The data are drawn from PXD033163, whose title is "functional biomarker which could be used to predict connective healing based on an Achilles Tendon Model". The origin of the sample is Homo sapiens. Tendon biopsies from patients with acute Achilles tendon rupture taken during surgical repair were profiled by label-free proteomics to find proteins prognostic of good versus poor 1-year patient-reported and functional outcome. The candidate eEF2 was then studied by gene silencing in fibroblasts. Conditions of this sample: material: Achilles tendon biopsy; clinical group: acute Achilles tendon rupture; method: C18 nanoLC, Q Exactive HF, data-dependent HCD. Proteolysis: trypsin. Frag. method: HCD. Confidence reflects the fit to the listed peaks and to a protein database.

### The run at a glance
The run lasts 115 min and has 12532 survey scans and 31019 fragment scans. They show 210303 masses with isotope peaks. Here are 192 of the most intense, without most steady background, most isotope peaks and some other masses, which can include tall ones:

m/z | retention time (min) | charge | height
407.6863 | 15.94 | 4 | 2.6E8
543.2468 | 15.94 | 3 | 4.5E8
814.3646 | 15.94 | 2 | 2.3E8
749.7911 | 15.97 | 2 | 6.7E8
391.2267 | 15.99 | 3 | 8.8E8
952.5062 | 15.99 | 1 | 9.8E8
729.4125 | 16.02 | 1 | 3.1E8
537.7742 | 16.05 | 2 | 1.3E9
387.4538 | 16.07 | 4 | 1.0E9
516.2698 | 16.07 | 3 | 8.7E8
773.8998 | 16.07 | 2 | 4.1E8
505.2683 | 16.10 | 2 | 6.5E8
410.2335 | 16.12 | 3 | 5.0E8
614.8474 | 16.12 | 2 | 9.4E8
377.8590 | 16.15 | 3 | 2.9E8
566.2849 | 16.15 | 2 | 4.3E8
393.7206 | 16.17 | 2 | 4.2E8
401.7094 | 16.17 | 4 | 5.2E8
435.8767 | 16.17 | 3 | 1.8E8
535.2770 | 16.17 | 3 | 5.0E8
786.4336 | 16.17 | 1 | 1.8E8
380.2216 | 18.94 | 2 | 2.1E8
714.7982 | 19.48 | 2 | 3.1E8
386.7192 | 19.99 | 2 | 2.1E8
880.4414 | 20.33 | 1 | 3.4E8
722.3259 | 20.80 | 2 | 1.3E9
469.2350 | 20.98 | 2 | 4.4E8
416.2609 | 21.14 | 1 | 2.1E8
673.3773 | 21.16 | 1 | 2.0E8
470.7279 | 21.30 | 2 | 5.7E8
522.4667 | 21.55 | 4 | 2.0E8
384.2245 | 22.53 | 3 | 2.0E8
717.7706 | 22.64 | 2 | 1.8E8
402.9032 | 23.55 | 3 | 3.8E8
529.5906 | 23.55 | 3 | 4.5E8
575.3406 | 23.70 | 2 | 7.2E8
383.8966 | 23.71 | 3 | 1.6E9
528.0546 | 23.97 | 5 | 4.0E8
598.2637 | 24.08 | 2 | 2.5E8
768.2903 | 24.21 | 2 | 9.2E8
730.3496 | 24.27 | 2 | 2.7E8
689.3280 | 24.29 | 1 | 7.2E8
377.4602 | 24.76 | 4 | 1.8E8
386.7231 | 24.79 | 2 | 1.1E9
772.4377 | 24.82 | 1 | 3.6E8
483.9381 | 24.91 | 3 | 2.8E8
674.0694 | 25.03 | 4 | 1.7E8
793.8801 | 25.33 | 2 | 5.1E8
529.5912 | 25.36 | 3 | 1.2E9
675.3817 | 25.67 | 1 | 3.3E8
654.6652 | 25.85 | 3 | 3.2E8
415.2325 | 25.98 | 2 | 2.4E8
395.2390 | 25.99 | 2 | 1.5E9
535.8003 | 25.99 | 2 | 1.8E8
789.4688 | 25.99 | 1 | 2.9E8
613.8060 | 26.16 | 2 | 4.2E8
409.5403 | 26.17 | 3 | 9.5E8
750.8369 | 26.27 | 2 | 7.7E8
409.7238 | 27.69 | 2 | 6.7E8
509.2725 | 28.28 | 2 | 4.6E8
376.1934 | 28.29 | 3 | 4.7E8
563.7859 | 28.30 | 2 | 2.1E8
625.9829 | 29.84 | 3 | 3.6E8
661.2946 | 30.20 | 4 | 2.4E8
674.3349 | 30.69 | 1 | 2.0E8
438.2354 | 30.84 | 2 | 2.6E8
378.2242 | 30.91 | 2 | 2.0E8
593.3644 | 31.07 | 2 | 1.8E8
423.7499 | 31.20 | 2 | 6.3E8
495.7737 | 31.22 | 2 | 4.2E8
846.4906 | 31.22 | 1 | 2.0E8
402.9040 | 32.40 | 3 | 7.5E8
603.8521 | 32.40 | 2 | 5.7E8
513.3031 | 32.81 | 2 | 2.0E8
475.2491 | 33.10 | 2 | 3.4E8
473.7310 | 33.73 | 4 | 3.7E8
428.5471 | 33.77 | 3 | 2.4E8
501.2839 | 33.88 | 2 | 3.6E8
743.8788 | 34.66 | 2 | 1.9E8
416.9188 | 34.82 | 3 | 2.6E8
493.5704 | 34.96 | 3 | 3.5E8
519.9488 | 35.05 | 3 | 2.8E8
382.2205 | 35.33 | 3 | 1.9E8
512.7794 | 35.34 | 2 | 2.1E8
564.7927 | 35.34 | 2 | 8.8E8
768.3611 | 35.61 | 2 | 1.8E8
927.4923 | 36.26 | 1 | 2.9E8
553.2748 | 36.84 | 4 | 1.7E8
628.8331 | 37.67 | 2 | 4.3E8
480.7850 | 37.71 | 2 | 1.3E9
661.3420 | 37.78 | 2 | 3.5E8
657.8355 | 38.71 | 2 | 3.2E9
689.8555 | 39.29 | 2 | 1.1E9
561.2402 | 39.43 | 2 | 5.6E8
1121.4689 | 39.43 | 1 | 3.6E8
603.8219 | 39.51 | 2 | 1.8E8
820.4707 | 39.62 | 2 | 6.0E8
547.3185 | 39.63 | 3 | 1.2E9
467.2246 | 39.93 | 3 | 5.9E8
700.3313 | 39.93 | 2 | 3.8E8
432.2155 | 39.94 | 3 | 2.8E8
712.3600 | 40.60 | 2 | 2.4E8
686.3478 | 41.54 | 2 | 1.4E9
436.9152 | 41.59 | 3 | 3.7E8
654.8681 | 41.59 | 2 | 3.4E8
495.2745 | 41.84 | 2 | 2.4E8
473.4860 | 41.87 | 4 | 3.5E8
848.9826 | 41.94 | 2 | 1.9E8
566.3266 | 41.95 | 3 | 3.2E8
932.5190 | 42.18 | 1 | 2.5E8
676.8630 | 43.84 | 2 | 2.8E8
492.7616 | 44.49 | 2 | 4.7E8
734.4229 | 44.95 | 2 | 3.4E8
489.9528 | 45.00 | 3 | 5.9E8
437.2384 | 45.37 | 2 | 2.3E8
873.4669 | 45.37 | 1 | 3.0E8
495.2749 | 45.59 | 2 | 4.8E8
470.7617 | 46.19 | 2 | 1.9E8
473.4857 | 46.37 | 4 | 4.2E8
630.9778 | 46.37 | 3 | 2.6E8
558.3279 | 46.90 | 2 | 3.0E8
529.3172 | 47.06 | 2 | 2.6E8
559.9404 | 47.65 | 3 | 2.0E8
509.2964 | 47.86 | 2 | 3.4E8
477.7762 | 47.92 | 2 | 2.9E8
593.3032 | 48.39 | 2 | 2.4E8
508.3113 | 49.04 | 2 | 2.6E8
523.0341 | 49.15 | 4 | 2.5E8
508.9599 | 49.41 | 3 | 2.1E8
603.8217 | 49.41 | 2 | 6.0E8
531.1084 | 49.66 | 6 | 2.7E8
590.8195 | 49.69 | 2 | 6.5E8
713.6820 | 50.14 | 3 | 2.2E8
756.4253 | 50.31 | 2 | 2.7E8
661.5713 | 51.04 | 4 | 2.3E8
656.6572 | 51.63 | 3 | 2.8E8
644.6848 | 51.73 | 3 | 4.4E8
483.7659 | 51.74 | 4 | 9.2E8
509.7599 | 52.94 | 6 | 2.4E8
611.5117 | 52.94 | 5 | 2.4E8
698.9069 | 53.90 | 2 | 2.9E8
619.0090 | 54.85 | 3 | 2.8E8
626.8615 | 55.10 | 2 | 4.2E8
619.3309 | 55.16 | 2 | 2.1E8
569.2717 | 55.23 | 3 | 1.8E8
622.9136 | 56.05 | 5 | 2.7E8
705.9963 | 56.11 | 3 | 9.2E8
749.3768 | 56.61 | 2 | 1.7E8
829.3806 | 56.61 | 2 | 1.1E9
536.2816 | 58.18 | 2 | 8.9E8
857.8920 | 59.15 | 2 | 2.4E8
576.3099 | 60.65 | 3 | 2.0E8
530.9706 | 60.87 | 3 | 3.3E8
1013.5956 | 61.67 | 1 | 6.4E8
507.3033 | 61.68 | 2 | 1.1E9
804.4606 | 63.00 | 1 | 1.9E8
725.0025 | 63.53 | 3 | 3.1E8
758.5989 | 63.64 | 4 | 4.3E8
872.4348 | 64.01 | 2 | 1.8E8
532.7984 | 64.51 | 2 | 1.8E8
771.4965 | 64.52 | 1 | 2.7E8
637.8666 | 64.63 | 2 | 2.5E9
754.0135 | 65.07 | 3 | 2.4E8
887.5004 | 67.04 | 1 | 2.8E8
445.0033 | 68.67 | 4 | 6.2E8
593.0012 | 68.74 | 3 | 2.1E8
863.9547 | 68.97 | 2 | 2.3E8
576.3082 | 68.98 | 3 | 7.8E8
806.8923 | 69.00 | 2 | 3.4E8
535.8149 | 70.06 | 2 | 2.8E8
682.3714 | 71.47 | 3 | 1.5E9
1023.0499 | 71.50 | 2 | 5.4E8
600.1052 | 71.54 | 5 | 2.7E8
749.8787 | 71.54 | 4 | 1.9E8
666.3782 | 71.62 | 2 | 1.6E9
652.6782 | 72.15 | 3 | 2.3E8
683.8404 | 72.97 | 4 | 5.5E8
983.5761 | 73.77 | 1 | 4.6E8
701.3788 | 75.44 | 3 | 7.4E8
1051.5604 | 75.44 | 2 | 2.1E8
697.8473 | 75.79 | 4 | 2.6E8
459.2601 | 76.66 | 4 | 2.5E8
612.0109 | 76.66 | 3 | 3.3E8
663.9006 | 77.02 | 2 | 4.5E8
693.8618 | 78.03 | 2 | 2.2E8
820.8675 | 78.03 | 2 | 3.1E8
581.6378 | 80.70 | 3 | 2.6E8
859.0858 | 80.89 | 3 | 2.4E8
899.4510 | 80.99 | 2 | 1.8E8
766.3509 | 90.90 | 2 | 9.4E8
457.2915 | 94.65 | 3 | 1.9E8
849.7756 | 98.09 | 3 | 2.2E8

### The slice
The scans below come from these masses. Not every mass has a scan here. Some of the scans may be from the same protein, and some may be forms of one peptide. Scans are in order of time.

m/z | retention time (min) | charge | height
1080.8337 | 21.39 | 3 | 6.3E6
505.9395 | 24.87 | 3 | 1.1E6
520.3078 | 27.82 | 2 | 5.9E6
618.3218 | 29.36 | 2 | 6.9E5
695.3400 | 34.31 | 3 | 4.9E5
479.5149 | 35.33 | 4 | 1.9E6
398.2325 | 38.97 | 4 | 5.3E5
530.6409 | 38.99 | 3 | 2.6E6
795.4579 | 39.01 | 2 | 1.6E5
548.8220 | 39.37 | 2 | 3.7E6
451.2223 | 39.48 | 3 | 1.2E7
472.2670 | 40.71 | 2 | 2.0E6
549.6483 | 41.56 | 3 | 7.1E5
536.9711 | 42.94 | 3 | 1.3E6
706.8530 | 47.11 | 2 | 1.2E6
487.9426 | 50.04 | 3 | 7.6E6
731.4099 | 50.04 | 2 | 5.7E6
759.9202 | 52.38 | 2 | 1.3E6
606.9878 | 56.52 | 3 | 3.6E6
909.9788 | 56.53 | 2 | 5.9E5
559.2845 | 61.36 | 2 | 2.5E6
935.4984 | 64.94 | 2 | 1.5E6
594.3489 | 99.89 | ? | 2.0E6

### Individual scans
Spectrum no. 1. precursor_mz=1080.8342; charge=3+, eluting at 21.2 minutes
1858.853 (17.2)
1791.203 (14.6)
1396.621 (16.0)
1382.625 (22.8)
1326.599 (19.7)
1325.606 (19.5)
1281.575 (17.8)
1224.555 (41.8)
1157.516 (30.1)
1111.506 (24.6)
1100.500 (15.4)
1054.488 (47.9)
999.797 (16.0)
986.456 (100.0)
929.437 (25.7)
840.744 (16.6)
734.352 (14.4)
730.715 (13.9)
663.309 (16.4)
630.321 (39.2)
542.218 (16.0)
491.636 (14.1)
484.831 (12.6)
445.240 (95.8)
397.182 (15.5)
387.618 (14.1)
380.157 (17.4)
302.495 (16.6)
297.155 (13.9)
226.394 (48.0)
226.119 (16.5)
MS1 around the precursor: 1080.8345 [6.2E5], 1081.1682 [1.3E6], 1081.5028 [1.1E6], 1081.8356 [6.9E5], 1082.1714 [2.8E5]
Possible peptides: unknown

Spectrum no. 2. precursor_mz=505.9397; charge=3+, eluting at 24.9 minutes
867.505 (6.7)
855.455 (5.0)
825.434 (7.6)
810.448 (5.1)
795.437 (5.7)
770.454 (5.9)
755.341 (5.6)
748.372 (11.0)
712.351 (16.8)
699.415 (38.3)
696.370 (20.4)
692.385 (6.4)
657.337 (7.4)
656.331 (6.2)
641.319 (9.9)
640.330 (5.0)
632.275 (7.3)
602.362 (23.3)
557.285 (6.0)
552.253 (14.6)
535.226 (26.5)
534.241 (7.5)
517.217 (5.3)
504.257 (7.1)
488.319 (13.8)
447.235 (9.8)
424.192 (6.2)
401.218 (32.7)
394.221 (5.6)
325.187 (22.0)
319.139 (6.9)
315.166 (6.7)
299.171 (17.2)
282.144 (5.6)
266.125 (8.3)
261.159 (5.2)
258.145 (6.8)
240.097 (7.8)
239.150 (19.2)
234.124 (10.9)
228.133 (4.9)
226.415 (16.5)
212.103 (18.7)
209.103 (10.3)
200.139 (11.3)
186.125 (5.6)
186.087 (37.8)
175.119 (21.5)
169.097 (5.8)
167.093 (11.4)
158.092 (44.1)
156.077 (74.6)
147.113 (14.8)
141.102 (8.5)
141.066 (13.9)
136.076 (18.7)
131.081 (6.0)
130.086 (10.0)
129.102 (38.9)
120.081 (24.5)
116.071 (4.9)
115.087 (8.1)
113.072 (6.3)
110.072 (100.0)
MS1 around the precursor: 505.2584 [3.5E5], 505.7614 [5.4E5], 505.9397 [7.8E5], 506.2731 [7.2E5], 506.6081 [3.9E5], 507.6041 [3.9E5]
Possible peptides:
1. QTH[+57.0215]QPPAPNSLIR (prob. 45%)
2. [+57.0215]-QTHQPPAPNSLIR (prob. 45%)
Assigned peaks (best match): [(110.072, "imm(H)"), (158.092, "y1-17"), (175.119, "y1"), (212.103, "b2-18"), (315.166, "int. NSL"), (424.192, "b3"), (488.319, "y4"), (534.241, "b4-18"), (535.226, "b4-17"), (552.253, "b4"), (602.362, "y5"), (632.275, "b5-17"), (699.415, "y6"), (770.454, "y7"), (867.505, "y8")]

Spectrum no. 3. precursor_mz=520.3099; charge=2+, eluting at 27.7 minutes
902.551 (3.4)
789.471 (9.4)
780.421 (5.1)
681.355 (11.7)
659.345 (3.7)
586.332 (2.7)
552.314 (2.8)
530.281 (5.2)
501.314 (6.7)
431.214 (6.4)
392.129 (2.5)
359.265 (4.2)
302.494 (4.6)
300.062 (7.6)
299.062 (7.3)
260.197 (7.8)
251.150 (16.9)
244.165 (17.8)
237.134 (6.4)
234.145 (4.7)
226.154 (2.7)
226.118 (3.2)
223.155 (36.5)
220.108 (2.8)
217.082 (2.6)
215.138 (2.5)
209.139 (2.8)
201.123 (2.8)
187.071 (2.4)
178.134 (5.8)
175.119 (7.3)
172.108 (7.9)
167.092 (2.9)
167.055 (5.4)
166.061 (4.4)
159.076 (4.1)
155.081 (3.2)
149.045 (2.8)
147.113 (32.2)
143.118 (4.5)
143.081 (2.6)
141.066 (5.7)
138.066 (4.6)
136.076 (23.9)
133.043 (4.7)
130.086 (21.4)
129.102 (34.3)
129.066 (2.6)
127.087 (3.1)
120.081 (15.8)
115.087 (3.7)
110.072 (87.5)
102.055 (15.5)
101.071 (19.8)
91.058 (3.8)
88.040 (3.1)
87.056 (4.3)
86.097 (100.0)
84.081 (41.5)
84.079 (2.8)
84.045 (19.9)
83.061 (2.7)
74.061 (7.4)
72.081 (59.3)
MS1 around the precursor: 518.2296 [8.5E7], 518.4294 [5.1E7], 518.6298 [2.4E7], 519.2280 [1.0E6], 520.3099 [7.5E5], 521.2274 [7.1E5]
Possible peptides:
1. HITSLEVIK (prob. 99%)
Assigned peaks: [(72.081, "imm(V)"), (74.061, "imm(T)"), (84.045, "imm(E-18)"), (84.081, "imm(K-17)"), (86.097, "imm(L/I)"), (102.055, "imm(E)"), (110.072, "imm(H)"), (129.102, "y1-18"), (130.086, "y1-17"), (147.113, "y1"), (201.123, "int. SL"), (215.138, "int. IT"), (223.155, "a2"), (251.150, "b2"), (260.197, "y2"), (359.265, "y3"), (431.214, "int. TSLE"), (552.314, "b5"), (681.355, "b6"), (780.421, "b7"), (789.471, "y7"), (902.551, "y8")]

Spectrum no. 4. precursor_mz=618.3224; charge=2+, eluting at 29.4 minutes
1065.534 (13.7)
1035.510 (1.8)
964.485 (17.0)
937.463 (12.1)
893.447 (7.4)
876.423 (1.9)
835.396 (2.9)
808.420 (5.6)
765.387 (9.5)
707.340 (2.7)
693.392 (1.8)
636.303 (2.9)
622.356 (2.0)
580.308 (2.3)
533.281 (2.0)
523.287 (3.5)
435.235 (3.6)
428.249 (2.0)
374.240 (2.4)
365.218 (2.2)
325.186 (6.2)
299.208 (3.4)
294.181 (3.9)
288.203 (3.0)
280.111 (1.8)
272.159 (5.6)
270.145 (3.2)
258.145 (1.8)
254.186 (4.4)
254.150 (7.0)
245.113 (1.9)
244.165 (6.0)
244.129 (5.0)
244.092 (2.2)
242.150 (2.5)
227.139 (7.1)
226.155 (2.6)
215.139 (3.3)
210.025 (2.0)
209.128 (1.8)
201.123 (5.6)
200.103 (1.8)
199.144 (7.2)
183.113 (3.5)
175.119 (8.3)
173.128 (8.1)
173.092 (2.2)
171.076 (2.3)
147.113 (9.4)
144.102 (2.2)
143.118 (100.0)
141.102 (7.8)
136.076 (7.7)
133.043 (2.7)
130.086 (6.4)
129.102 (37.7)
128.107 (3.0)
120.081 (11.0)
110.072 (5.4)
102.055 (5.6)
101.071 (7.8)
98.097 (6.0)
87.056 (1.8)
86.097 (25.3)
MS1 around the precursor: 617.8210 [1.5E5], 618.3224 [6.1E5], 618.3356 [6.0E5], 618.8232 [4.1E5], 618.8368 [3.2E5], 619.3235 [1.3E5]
Possible peptides:
1. [+57.0215]-ITAQGQYELR (prob. 85%)
Assigned peaks: [(86.097, "imm(L/I)"), (101.071, "imm(Q)"), (102.055, "imm(E)"), (136.076, "imm(Y)"), (143.118, "a1"), (173.092, "int. TA"), (175.119, "y1"), (200.103, "int. AQ"), (244.165, "a2"), (254.150, "b2-18"), (272.159, "b2"), (288.203, "y2"), (325.186, "b3-18"), (580.308, "y4"), (765.387, "y6"), (876.423, "y7-17"), (893.447, "y7"), (964.485, "y8"), (1065.534, "y9")]

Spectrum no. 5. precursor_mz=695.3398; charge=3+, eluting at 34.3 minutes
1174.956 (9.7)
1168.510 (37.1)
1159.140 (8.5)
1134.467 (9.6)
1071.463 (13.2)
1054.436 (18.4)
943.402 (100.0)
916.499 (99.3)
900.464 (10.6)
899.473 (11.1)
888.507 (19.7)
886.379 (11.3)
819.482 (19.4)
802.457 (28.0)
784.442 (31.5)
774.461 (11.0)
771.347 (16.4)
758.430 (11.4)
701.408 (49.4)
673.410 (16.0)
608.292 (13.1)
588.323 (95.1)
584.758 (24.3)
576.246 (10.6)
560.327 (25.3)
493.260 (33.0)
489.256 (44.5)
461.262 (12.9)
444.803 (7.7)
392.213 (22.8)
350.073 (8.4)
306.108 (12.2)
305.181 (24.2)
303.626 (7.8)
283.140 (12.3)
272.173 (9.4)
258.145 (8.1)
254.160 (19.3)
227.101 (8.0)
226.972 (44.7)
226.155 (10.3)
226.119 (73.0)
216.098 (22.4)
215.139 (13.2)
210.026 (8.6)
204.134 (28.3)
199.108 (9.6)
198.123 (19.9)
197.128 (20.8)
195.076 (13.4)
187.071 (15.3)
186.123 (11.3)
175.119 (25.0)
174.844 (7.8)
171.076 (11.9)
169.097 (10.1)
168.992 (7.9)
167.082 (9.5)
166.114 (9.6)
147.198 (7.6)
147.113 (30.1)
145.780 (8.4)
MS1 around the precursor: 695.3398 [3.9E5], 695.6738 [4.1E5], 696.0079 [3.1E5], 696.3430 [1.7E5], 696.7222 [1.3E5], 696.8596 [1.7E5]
Possible peptides:
1. RFNAVLTNPQGDYDTSTGK (prob. 99%)
Assigned peaks: [(147.113, "y1"), (186.123, "y2-18"), (197.128, "int. LT-18"), (198.123, "int. PQ-28"), (204.134, "y2"), (215.139, "int. LT"), (216.098, "int. TN"), (226.119, "int. PQ"), (283.140, "int. PQG"), (305.181, "y3"), (392.213, "y4"), (461.262, "a4"), (489.256, "b4"), (493.260, "y5"), (560.327, "a5"), (576.246, "y11-17^2"), (584.758, "y11^2"), (588.323, "b5"), (608.292, "y6"), (673.410, "a6"), (701.408, "b6"), (771.347, "y7"), (774.461, "a7"), (784.442, "b7-18"), (802.457, "b7"), (886.379, "y8"), (888.507, "a8"), (899.473, "b8-17"), (916.499, "b8"), (943.402, "y9"), (1054.436, "y10-17"), (1071.463, "y10"), (1168.510, "y11")]

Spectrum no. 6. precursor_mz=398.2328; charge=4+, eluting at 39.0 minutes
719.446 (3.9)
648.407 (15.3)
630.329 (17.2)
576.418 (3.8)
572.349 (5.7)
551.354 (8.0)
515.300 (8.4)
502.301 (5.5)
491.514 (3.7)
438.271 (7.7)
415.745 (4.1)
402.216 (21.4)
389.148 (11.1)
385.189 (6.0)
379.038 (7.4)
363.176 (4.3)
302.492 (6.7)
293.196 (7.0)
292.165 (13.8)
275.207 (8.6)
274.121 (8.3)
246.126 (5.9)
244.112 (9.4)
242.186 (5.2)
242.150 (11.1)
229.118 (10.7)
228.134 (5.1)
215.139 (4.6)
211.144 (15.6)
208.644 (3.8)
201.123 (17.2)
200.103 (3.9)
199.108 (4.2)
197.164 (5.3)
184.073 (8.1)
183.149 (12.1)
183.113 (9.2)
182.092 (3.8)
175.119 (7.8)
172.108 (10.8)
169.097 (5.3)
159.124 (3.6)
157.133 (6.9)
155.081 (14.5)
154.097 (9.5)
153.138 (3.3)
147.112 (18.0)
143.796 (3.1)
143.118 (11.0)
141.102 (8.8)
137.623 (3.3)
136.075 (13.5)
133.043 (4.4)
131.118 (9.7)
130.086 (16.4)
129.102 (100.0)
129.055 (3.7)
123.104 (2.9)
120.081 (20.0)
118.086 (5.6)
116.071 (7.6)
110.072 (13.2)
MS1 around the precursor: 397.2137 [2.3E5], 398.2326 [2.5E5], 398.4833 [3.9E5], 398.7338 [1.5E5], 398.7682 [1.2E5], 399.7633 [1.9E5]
Possible peptides:
1. KIC[+57.0215]LDLQAPLYKK (prob. 99%)
Assigned peaks: [(129.102, "y1-18"), (130.086, "y1-17"), (133.043, "imm(C(cam))"), (136.075, "imm(Y)"), (147.112, "y1"), (242.186, "b2"), (275.207, "y2"), (385.189, "b3-17"), (389.148, "int. C[+57.0215]LD"), (402.216, "b3"), (415.745, "y7-17^2"), (438.271, "y3"), (502.301, "int. PLYK"), (515.300, "b4"), (551.354, "y4"), (630.329, "b5"), (648.407, "y5"), (719.446, "y6")]

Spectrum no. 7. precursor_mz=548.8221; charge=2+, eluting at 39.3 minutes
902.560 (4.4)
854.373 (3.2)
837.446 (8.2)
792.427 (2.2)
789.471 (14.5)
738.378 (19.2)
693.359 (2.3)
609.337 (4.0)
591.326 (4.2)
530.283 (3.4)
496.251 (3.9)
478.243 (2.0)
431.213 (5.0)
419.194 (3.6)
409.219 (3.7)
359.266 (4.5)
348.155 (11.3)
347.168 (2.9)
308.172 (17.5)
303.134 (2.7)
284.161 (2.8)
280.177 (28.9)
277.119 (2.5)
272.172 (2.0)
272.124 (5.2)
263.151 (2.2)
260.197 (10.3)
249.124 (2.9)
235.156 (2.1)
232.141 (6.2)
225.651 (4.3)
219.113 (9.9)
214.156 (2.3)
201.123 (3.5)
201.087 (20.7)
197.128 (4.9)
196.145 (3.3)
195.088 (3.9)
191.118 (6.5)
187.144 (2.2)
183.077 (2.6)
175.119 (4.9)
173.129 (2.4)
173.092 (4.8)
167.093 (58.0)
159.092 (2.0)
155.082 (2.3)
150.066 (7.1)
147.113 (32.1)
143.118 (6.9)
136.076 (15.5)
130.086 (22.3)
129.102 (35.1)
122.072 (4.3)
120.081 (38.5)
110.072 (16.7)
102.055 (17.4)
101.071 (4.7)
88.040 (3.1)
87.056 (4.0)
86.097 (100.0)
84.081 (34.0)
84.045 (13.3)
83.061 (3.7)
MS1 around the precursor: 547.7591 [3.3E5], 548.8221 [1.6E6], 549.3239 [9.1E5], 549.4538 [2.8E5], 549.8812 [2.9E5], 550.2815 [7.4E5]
Compared with scan 3, the neutral mass is about 57.02 Da heavier. Shared peaks include that scan's y1, y2, y3, y7 and y8. Shifted by that mass: scan 3's b2 to 308.172, b5 to 609.337, b6 to 738.378, b7 to 837.446.
Possible peptides:
1. [+57.0215]-HITSLEVIK (prob. 70%)
2. H[+57.0215]ITSLEVIK (prob. 20%)
Assigned peaks (best match): [(84.045, "imm(E-18)"), (84.081, "imm(K-17)"), (86.097, "imm(L/I)"), (102.055, "imm(E)"), (110.072, "imm(H)"), (129.102, "y1-18"), (130.086, "y1-17"), (147.113, "y1"), (167.093, "a1"), (173.129, "int. SL-28"), (195.088, "b1"), (201.123, "int. SL"), (260.197, "y2"), (280.177, "a2"), (308.172, "b2"), (359.266, "y3"), (409.219, "b3"), (431.213, "int. TSLE"), (478.243, "b4-18"), (496.251, "b4"), (591.326, "b5-18"), (609.337, "b5"), (738.378, "b6"), (789.471, "y7"), (837.446, "b7"), (902.560, "y8")]

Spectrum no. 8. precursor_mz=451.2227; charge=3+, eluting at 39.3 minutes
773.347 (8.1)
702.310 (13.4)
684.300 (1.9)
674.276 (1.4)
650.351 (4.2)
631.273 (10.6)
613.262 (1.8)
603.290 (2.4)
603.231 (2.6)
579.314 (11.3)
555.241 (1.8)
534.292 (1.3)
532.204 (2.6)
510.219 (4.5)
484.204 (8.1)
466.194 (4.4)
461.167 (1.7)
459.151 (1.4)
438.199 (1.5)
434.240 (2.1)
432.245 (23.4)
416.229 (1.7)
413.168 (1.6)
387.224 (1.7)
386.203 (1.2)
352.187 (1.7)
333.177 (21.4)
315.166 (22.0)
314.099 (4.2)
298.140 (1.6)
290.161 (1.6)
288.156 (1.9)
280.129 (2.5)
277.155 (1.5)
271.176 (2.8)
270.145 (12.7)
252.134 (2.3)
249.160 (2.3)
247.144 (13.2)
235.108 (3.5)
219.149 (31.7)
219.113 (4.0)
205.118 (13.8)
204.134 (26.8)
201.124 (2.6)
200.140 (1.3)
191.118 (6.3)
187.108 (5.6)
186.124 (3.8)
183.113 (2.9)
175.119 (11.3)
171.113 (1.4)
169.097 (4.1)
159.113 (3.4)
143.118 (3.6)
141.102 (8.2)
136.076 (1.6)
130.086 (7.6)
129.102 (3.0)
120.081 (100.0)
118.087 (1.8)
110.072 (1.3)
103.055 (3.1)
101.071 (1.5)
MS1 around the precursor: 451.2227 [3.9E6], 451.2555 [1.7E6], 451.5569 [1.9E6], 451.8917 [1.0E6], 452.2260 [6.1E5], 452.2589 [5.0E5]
Possible peptides: unidentified

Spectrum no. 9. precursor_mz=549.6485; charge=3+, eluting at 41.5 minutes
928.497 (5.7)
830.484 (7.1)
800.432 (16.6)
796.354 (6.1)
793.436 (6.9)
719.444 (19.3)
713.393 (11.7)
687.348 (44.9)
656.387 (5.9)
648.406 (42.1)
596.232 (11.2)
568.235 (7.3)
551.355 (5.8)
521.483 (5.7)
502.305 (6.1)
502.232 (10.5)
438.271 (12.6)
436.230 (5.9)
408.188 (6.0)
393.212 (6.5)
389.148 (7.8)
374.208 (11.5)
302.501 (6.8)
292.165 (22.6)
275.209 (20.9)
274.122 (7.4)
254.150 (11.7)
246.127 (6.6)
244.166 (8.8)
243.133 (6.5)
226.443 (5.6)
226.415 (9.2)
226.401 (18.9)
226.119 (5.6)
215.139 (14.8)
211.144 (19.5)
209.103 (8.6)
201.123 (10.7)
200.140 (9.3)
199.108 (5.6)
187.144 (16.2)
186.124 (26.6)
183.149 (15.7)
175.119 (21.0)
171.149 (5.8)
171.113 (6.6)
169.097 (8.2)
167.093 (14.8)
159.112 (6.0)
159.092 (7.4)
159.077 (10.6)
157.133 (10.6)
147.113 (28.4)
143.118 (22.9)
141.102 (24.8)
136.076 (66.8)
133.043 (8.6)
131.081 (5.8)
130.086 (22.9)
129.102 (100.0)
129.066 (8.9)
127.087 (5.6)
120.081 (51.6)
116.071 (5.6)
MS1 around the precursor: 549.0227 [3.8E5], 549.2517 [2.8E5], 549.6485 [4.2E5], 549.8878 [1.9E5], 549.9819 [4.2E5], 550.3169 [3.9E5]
Possible peptides:
1. [+57.0215]-KIC[+57.0215]LDLQAPLYKK (prob. 45%)
2. K[+57.0215]IC[+57.0215]LDLQAPLYKK (prob. 30%)
Assigned peaks (best match): [(129.102, "y1-18"), (130.086, "y1-17"), (133.043, "imm(C(cam))"), (136.076, "imm(Y)"), (141.102, "b2-18^2"), (147.113, "y1"), (186.124, "b1"), (275.209, "y2"), (374.208, "int. PLY"), (389.148, "int. C[+57.0215]LD"), (438.271, "y3"), (502.232, "int. IC[+57.0215]LD"), (502.305, "int. PLYK"), (551.355, "y4"), (648.406, "y5"), (687.348, "b5"), (719.444, "y6"), (800.432, "b6"), (830.484, "y7-17"), (928.497, "b7")]

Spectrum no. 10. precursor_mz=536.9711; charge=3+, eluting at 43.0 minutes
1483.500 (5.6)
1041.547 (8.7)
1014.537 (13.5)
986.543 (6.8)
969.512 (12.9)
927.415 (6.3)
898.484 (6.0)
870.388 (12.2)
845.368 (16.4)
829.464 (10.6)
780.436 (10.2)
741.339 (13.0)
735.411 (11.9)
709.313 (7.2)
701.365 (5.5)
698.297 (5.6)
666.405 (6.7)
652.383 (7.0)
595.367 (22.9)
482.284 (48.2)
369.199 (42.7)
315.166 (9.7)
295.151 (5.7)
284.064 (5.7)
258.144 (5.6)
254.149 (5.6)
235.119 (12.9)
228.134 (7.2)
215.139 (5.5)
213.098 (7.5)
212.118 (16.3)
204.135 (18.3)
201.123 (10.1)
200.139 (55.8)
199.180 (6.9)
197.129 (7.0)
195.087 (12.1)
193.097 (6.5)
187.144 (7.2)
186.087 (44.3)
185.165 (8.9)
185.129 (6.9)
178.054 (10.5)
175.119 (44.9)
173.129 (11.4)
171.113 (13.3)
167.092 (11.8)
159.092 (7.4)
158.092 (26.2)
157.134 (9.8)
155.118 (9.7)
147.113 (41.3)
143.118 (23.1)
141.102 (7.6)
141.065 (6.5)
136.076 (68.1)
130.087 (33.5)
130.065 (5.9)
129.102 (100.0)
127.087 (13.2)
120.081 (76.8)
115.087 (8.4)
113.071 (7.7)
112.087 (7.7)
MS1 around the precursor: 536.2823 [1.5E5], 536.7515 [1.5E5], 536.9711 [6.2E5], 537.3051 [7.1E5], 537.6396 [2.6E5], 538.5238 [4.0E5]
Possible peptides:
1. [+57.0215]-AGLLRPDYALLGHR (prob. 70%)
Assigned peaks: [(112.087, "imm(R-17)"), (136.076, "imm(Y)"), (158.092, "a2"), (175.119, "y1"), (186.087, "b2"), (295.151, "y2-17"), (369.199, "y3"), (482.284, "y4"), (595.367, "y5"), (666.405, "y6"), (780.436, "b7"), (829.464, "y7"), (986.543, "a9"), (1014.537, "b9"), (1041.547, "y9")]

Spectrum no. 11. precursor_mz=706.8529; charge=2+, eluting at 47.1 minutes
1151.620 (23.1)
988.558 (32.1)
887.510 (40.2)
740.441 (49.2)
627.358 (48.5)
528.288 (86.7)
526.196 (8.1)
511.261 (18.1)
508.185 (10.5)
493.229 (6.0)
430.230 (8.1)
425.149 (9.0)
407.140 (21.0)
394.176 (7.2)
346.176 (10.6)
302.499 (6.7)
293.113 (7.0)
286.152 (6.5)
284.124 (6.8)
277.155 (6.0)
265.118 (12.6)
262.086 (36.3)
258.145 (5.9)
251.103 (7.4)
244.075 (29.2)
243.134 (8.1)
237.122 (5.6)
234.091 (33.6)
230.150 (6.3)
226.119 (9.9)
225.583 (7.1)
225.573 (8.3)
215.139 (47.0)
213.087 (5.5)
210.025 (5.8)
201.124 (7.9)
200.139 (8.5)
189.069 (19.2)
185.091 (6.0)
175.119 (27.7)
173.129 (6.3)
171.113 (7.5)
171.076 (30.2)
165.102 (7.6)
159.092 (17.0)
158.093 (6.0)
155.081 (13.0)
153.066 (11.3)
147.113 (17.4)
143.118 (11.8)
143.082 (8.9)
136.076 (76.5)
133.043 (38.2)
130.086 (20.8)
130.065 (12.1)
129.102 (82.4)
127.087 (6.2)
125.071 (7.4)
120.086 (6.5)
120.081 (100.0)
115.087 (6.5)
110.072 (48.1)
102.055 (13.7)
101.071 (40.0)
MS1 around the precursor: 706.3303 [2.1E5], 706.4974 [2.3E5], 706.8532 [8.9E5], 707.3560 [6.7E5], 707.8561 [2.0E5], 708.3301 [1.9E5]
Possible peptides:
1. C[+57.0215]TYTFIVPQQR (prob. 99%)
Assigned peaks: [(101.071, "imm(Q)"), (120.081, "imm(F)"), (133.043, "a1"), (136.076, "imm(Y)"), (158.093, "y1-17"), (175.119, "y1"), (226.119, "int. PQ"), (234.091, "a2"), (237.122, "int. TY-28"), (244.075, "b2-18"), (262.086, "b2"), (265.118, "int. TY"), (286.152, "y2-17"), (407.140, "b3-18"), (425.149, "b3"), (508.185, "b4-18"), (511.261, "y4-17"), (526.196, "b4"), (528.288, "y4"), (627.358, "y5"), (740.441, "y6"), (887.510, "y7"), (988.558, "y8"), (1151.620, "y9")]

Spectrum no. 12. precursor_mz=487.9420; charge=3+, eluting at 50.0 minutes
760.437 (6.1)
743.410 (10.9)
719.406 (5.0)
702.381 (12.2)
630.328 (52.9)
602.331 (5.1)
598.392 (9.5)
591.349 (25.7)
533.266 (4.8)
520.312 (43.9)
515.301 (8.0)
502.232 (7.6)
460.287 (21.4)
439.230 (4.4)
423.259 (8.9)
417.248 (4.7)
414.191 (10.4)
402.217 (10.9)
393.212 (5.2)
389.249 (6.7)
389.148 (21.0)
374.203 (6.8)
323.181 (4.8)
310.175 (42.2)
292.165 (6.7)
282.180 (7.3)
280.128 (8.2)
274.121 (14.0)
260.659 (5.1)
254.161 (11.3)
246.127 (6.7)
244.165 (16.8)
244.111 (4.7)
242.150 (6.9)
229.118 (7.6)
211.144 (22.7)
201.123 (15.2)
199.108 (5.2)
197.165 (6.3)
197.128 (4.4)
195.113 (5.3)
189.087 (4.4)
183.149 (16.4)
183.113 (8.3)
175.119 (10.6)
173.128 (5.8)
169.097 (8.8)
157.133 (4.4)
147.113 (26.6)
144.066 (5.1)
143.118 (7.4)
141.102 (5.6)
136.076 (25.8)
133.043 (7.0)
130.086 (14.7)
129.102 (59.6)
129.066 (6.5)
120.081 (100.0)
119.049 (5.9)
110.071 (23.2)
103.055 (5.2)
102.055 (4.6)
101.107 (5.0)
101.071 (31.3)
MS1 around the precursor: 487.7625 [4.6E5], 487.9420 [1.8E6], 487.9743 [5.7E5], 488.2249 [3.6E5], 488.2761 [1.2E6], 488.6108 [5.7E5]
Against scan 6, the neutral mass is about 128.10 Da lighter. Shared peaks include that scan's b3, b4, b5 and y1. Moved by the same mass: scan 6's y3 to 310.175 (y2 here), y4 to 423.259 (y3 here), y5 to 520.312 (y4 here), y6 to 591.349 (y5 here).
Possible peptides:
1. KIC[+57.0215]LDLQAPLYK (prob. 99%)
Assigned peaks: [(101.071, "imm(Q)"), (101.107, "a1"), (129.102, "y1-18"), (130.086, "y1-17"), (133.043, "imm(C(cam))"), (136.076, "imm(Y)"), (147.113, "y1"), (260.659, "y4^2"), (282.180, "int. APL"), (292.165, "y2-18"), (310.175, "y2"), (389.148, "int. C[+57.0215]LD"), (402.217, "b3"), (423.259, "y3"), (502.232, "int. IC[+57.0215]LD"), (515.301, "b4"), (520.312, "y4"), (591.349, "y5"), (602.331, "a5"), (630.328, "b5"), (702.381, "y6-17"), (719.406, "y6"), (743.410, "b6")]

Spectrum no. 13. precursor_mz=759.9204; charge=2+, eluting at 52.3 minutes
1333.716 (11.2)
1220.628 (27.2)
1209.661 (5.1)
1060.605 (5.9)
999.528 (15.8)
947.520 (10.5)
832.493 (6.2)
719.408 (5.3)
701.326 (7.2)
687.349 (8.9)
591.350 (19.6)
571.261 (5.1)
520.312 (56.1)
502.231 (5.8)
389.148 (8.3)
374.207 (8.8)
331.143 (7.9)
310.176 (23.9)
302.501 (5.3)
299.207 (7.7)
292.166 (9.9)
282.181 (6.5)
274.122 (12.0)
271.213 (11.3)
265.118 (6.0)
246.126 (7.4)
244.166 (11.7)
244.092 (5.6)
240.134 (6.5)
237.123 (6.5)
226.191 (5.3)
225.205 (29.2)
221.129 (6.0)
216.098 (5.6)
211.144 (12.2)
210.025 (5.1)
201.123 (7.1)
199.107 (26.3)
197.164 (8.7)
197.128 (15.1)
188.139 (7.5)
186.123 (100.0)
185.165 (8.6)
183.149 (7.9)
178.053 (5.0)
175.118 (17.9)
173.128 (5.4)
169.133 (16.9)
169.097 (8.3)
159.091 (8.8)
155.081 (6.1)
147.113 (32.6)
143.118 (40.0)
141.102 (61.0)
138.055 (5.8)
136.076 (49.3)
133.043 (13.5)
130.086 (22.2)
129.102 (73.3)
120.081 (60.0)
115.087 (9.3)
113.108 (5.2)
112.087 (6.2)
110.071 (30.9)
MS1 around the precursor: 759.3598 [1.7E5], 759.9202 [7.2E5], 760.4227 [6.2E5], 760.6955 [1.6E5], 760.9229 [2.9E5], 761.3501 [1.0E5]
Compared with scan 12, this peptide measures about 57.02 Da heavier. Recurring here: that scan's y1, y2, y4, y5 and y6. Shifted by that mass: scan 12's b5 to 687.349.
Possible peptides:
1. [+57.0215]-KIC[+57.0215]LDLQAPLYK (prob. 60%)
2. K[+57.0215]IC[+57.0215]LDLQAPLYK (prob. 25%)
Assigned peaks (best match): [(129.102, "y1-18"), (130.086, "y1-17"), (133.043, "imm(C(cam))"), (136.076, "imm(Y)"), (141.102, "int. AP-28"), (147.113, "y1"), (169.097, "int. AP"), (183.149, "int. PL-28"), (186.123, "b1"), (211.144, "int. PL"), (246.126, "int. IC[+57.0215]-28"), (271.213, "a2"), (274.122, "int. IC[+57.0215]"), (282.181, "b2-17"), (292.166, "y2-18"), (299.207, "b2"), (310.176, "y2"), (374.207, "int. PLY"), (389.148, "int. C[+57.0215]LD"), (502.231, "int. IC[+57.0215]LD"), (520.312, "y4"), (591.350, "y5"), (687.349, "b5"), (719.408, "y6"), (832.493, "y7"), (947.520, "y8"), (999.528, "b8"), (1060.605, "y9"), (1209.661, "b10"), (1220.628, "y10"), (1333.716, "y11")]

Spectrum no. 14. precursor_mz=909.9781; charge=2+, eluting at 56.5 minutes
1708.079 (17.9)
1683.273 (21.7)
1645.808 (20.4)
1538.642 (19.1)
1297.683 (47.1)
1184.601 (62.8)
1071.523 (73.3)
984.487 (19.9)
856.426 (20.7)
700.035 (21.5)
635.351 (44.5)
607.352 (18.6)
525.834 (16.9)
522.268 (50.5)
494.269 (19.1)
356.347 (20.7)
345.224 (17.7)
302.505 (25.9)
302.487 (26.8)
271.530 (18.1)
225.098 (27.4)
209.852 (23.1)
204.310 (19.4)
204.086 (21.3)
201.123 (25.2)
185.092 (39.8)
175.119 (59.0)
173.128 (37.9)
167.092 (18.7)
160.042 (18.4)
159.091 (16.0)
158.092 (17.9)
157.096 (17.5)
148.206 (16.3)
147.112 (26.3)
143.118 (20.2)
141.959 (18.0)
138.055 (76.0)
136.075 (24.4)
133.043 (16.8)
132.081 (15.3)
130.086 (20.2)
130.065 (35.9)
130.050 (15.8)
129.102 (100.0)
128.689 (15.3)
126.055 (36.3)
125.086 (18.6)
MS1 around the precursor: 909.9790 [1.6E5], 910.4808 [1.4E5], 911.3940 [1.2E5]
Possible peptides:
1. PSLSHLLSQYYGAGVAR (prob. 99%)
Assigned peaks: [(136.075, "imm(Y)"), (157.096, "a2"), (158.092, "y1-17"), (175.119, "y1"), (185.092, "b2"), (345.224, "y3"), (494.269, "a5"), (522.268, "b5"), (607.352, "a6"), (635.351, "b6"), (856.426, "y8"), (984.487, "y9"), (1071.523, "y10"), (1184.601, "y11"), (1297.683, "y12")]

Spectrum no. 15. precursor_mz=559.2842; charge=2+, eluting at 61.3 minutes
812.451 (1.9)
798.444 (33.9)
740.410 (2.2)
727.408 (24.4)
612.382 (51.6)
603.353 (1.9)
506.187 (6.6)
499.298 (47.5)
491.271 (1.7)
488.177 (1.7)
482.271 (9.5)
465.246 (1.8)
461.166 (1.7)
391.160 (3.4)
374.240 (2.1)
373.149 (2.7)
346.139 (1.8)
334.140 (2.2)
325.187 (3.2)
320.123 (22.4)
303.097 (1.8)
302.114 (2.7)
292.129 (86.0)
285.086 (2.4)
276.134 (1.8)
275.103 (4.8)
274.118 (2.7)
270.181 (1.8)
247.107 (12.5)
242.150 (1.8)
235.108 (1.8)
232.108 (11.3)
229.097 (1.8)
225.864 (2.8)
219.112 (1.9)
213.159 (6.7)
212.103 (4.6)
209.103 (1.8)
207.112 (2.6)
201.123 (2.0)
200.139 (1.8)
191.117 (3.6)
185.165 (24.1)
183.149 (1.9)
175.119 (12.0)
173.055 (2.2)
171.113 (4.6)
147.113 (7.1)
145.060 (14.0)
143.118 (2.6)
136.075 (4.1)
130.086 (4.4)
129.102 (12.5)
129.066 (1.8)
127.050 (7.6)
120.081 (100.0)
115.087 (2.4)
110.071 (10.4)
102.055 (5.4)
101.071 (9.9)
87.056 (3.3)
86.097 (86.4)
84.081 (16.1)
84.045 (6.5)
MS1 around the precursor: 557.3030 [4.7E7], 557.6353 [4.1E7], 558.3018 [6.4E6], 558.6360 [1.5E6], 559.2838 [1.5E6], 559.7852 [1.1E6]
Possible peptides:
1. [+57.0215]-DFADIPNLR (prob. 60%)
2. D[+57.0215]FADIPNLR (prob. 25%)
Assigned peaks (best match): [(86.097, "imm(L/I)"), (87.056, "imm(N)"), (120.081, "imm(F)"), (145.060, "a1"), (173.055, "b1"), (175.119, "y1"), (191.117, "int. FA-28"), (212.103, "int. PN"), (219.112, "int. FA"), (292.129, "a2"), (302.114, "b2-18"), (320.123, "b2"), (325.187, "int. IPN"), (334.140, "int. FAD"), (373.149, "b3-18"), (391.160, "b3"), (482.271, "y4-17"), (488.177, "b4-18"), (499.298, "y4"), (506.187, "b4"), (612.382, "y5"), (727.408, "y6"), (798.444, "y7")]

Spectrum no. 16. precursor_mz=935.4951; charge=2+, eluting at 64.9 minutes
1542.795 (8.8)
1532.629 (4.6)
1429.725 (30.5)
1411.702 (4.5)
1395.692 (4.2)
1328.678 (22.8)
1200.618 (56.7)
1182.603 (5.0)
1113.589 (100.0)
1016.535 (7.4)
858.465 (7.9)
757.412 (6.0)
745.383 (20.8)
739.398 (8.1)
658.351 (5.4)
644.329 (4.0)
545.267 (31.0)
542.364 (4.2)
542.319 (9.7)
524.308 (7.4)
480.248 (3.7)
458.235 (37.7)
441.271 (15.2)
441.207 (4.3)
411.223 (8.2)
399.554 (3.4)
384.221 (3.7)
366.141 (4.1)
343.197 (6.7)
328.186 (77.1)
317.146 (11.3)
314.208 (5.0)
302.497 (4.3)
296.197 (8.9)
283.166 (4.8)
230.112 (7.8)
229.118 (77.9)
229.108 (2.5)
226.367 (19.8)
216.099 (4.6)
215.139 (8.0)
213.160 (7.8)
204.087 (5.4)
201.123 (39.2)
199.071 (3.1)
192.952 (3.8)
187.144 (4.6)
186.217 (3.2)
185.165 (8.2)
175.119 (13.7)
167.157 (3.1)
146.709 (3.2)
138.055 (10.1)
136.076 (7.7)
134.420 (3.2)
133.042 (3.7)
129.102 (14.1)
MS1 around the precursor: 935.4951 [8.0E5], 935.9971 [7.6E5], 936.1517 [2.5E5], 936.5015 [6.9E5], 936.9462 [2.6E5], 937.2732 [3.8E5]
Possible peptides: none found

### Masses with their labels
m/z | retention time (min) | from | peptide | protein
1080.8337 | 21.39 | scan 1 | not assigned | -
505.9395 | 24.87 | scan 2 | QTH[+57.0215]QPPAPNSLIR (site uncertain) | C1QC
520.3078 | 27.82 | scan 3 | HITSLEVIK | PF4 (or a close relative)
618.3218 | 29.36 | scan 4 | [+57.0215]-ITAQGQYELR | TNC
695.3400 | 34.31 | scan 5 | RFNAVLTNPQGDYDTSTGK | C1QC
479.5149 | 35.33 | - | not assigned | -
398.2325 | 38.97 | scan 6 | KIC[+57.0215]LDLQAPLYKK | PF4
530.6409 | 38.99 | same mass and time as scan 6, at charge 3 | KIC[+57.0215]LDLQAPLYKK | PF4
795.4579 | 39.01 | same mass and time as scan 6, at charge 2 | KIC[+57.0215]LDLQAPLYKK | PF4
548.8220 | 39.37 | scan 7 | [+57.0215]-HITSLEVIK (site uncertain) | PF4 (or a close relative)
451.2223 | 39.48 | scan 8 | not assigned | -
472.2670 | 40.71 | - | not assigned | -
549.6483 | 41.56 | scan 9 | [+57.0215]-KIC[+57.0215]LDLQAPLYKK (only a guess) | PF4, if the peptide is right
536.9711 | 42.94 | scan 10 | [+57.0215]-AGLLRPDYALLGHR (uncertain) | PGLYRP2, if the peptide is right
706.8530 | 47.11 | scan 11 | C[+57.0215]TYTFIVPQQR | ANGPTL2
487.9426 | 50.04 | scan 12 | KIC[+57.0215]LDLQAPLYK | PF4
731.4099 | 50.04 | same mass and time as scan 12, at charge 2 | KIC[+57.0215]LDLQAPLYK | PF4
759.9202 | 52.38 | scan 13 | [+57.0215]-KIC[+57.0215]LDLQAPLYK (site uncertain) | PF4
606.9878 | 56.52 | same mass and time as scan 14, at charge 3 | PSLSHLLSQYYGAGVAR | PGLYRP2
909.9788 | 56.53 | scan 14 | PSLSHLLSQYYGAGVAR | PGLYRP2
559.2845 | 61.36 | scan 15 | [+57.0215]-DFADIPNLR (site uncertain) | OGN
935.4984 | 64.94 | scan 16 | not assigned | -
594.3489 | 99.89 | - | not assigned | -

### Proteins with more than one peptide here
- Scans 2 and 5: 2 peptides of Complement C1q subcomponent subunit C (C1QC, P02747). These scans cover residues 127-157 of its 245 residues.
- Scans 3, 6, 7, 12 and 13: 3 peptides of Platelet factor 4 (PF4, P02776). These scans cover residues 54-62 and 81-93 of its 101 residues. 1 of the peptides could also come from a close relative. Scan 9 may belong here too.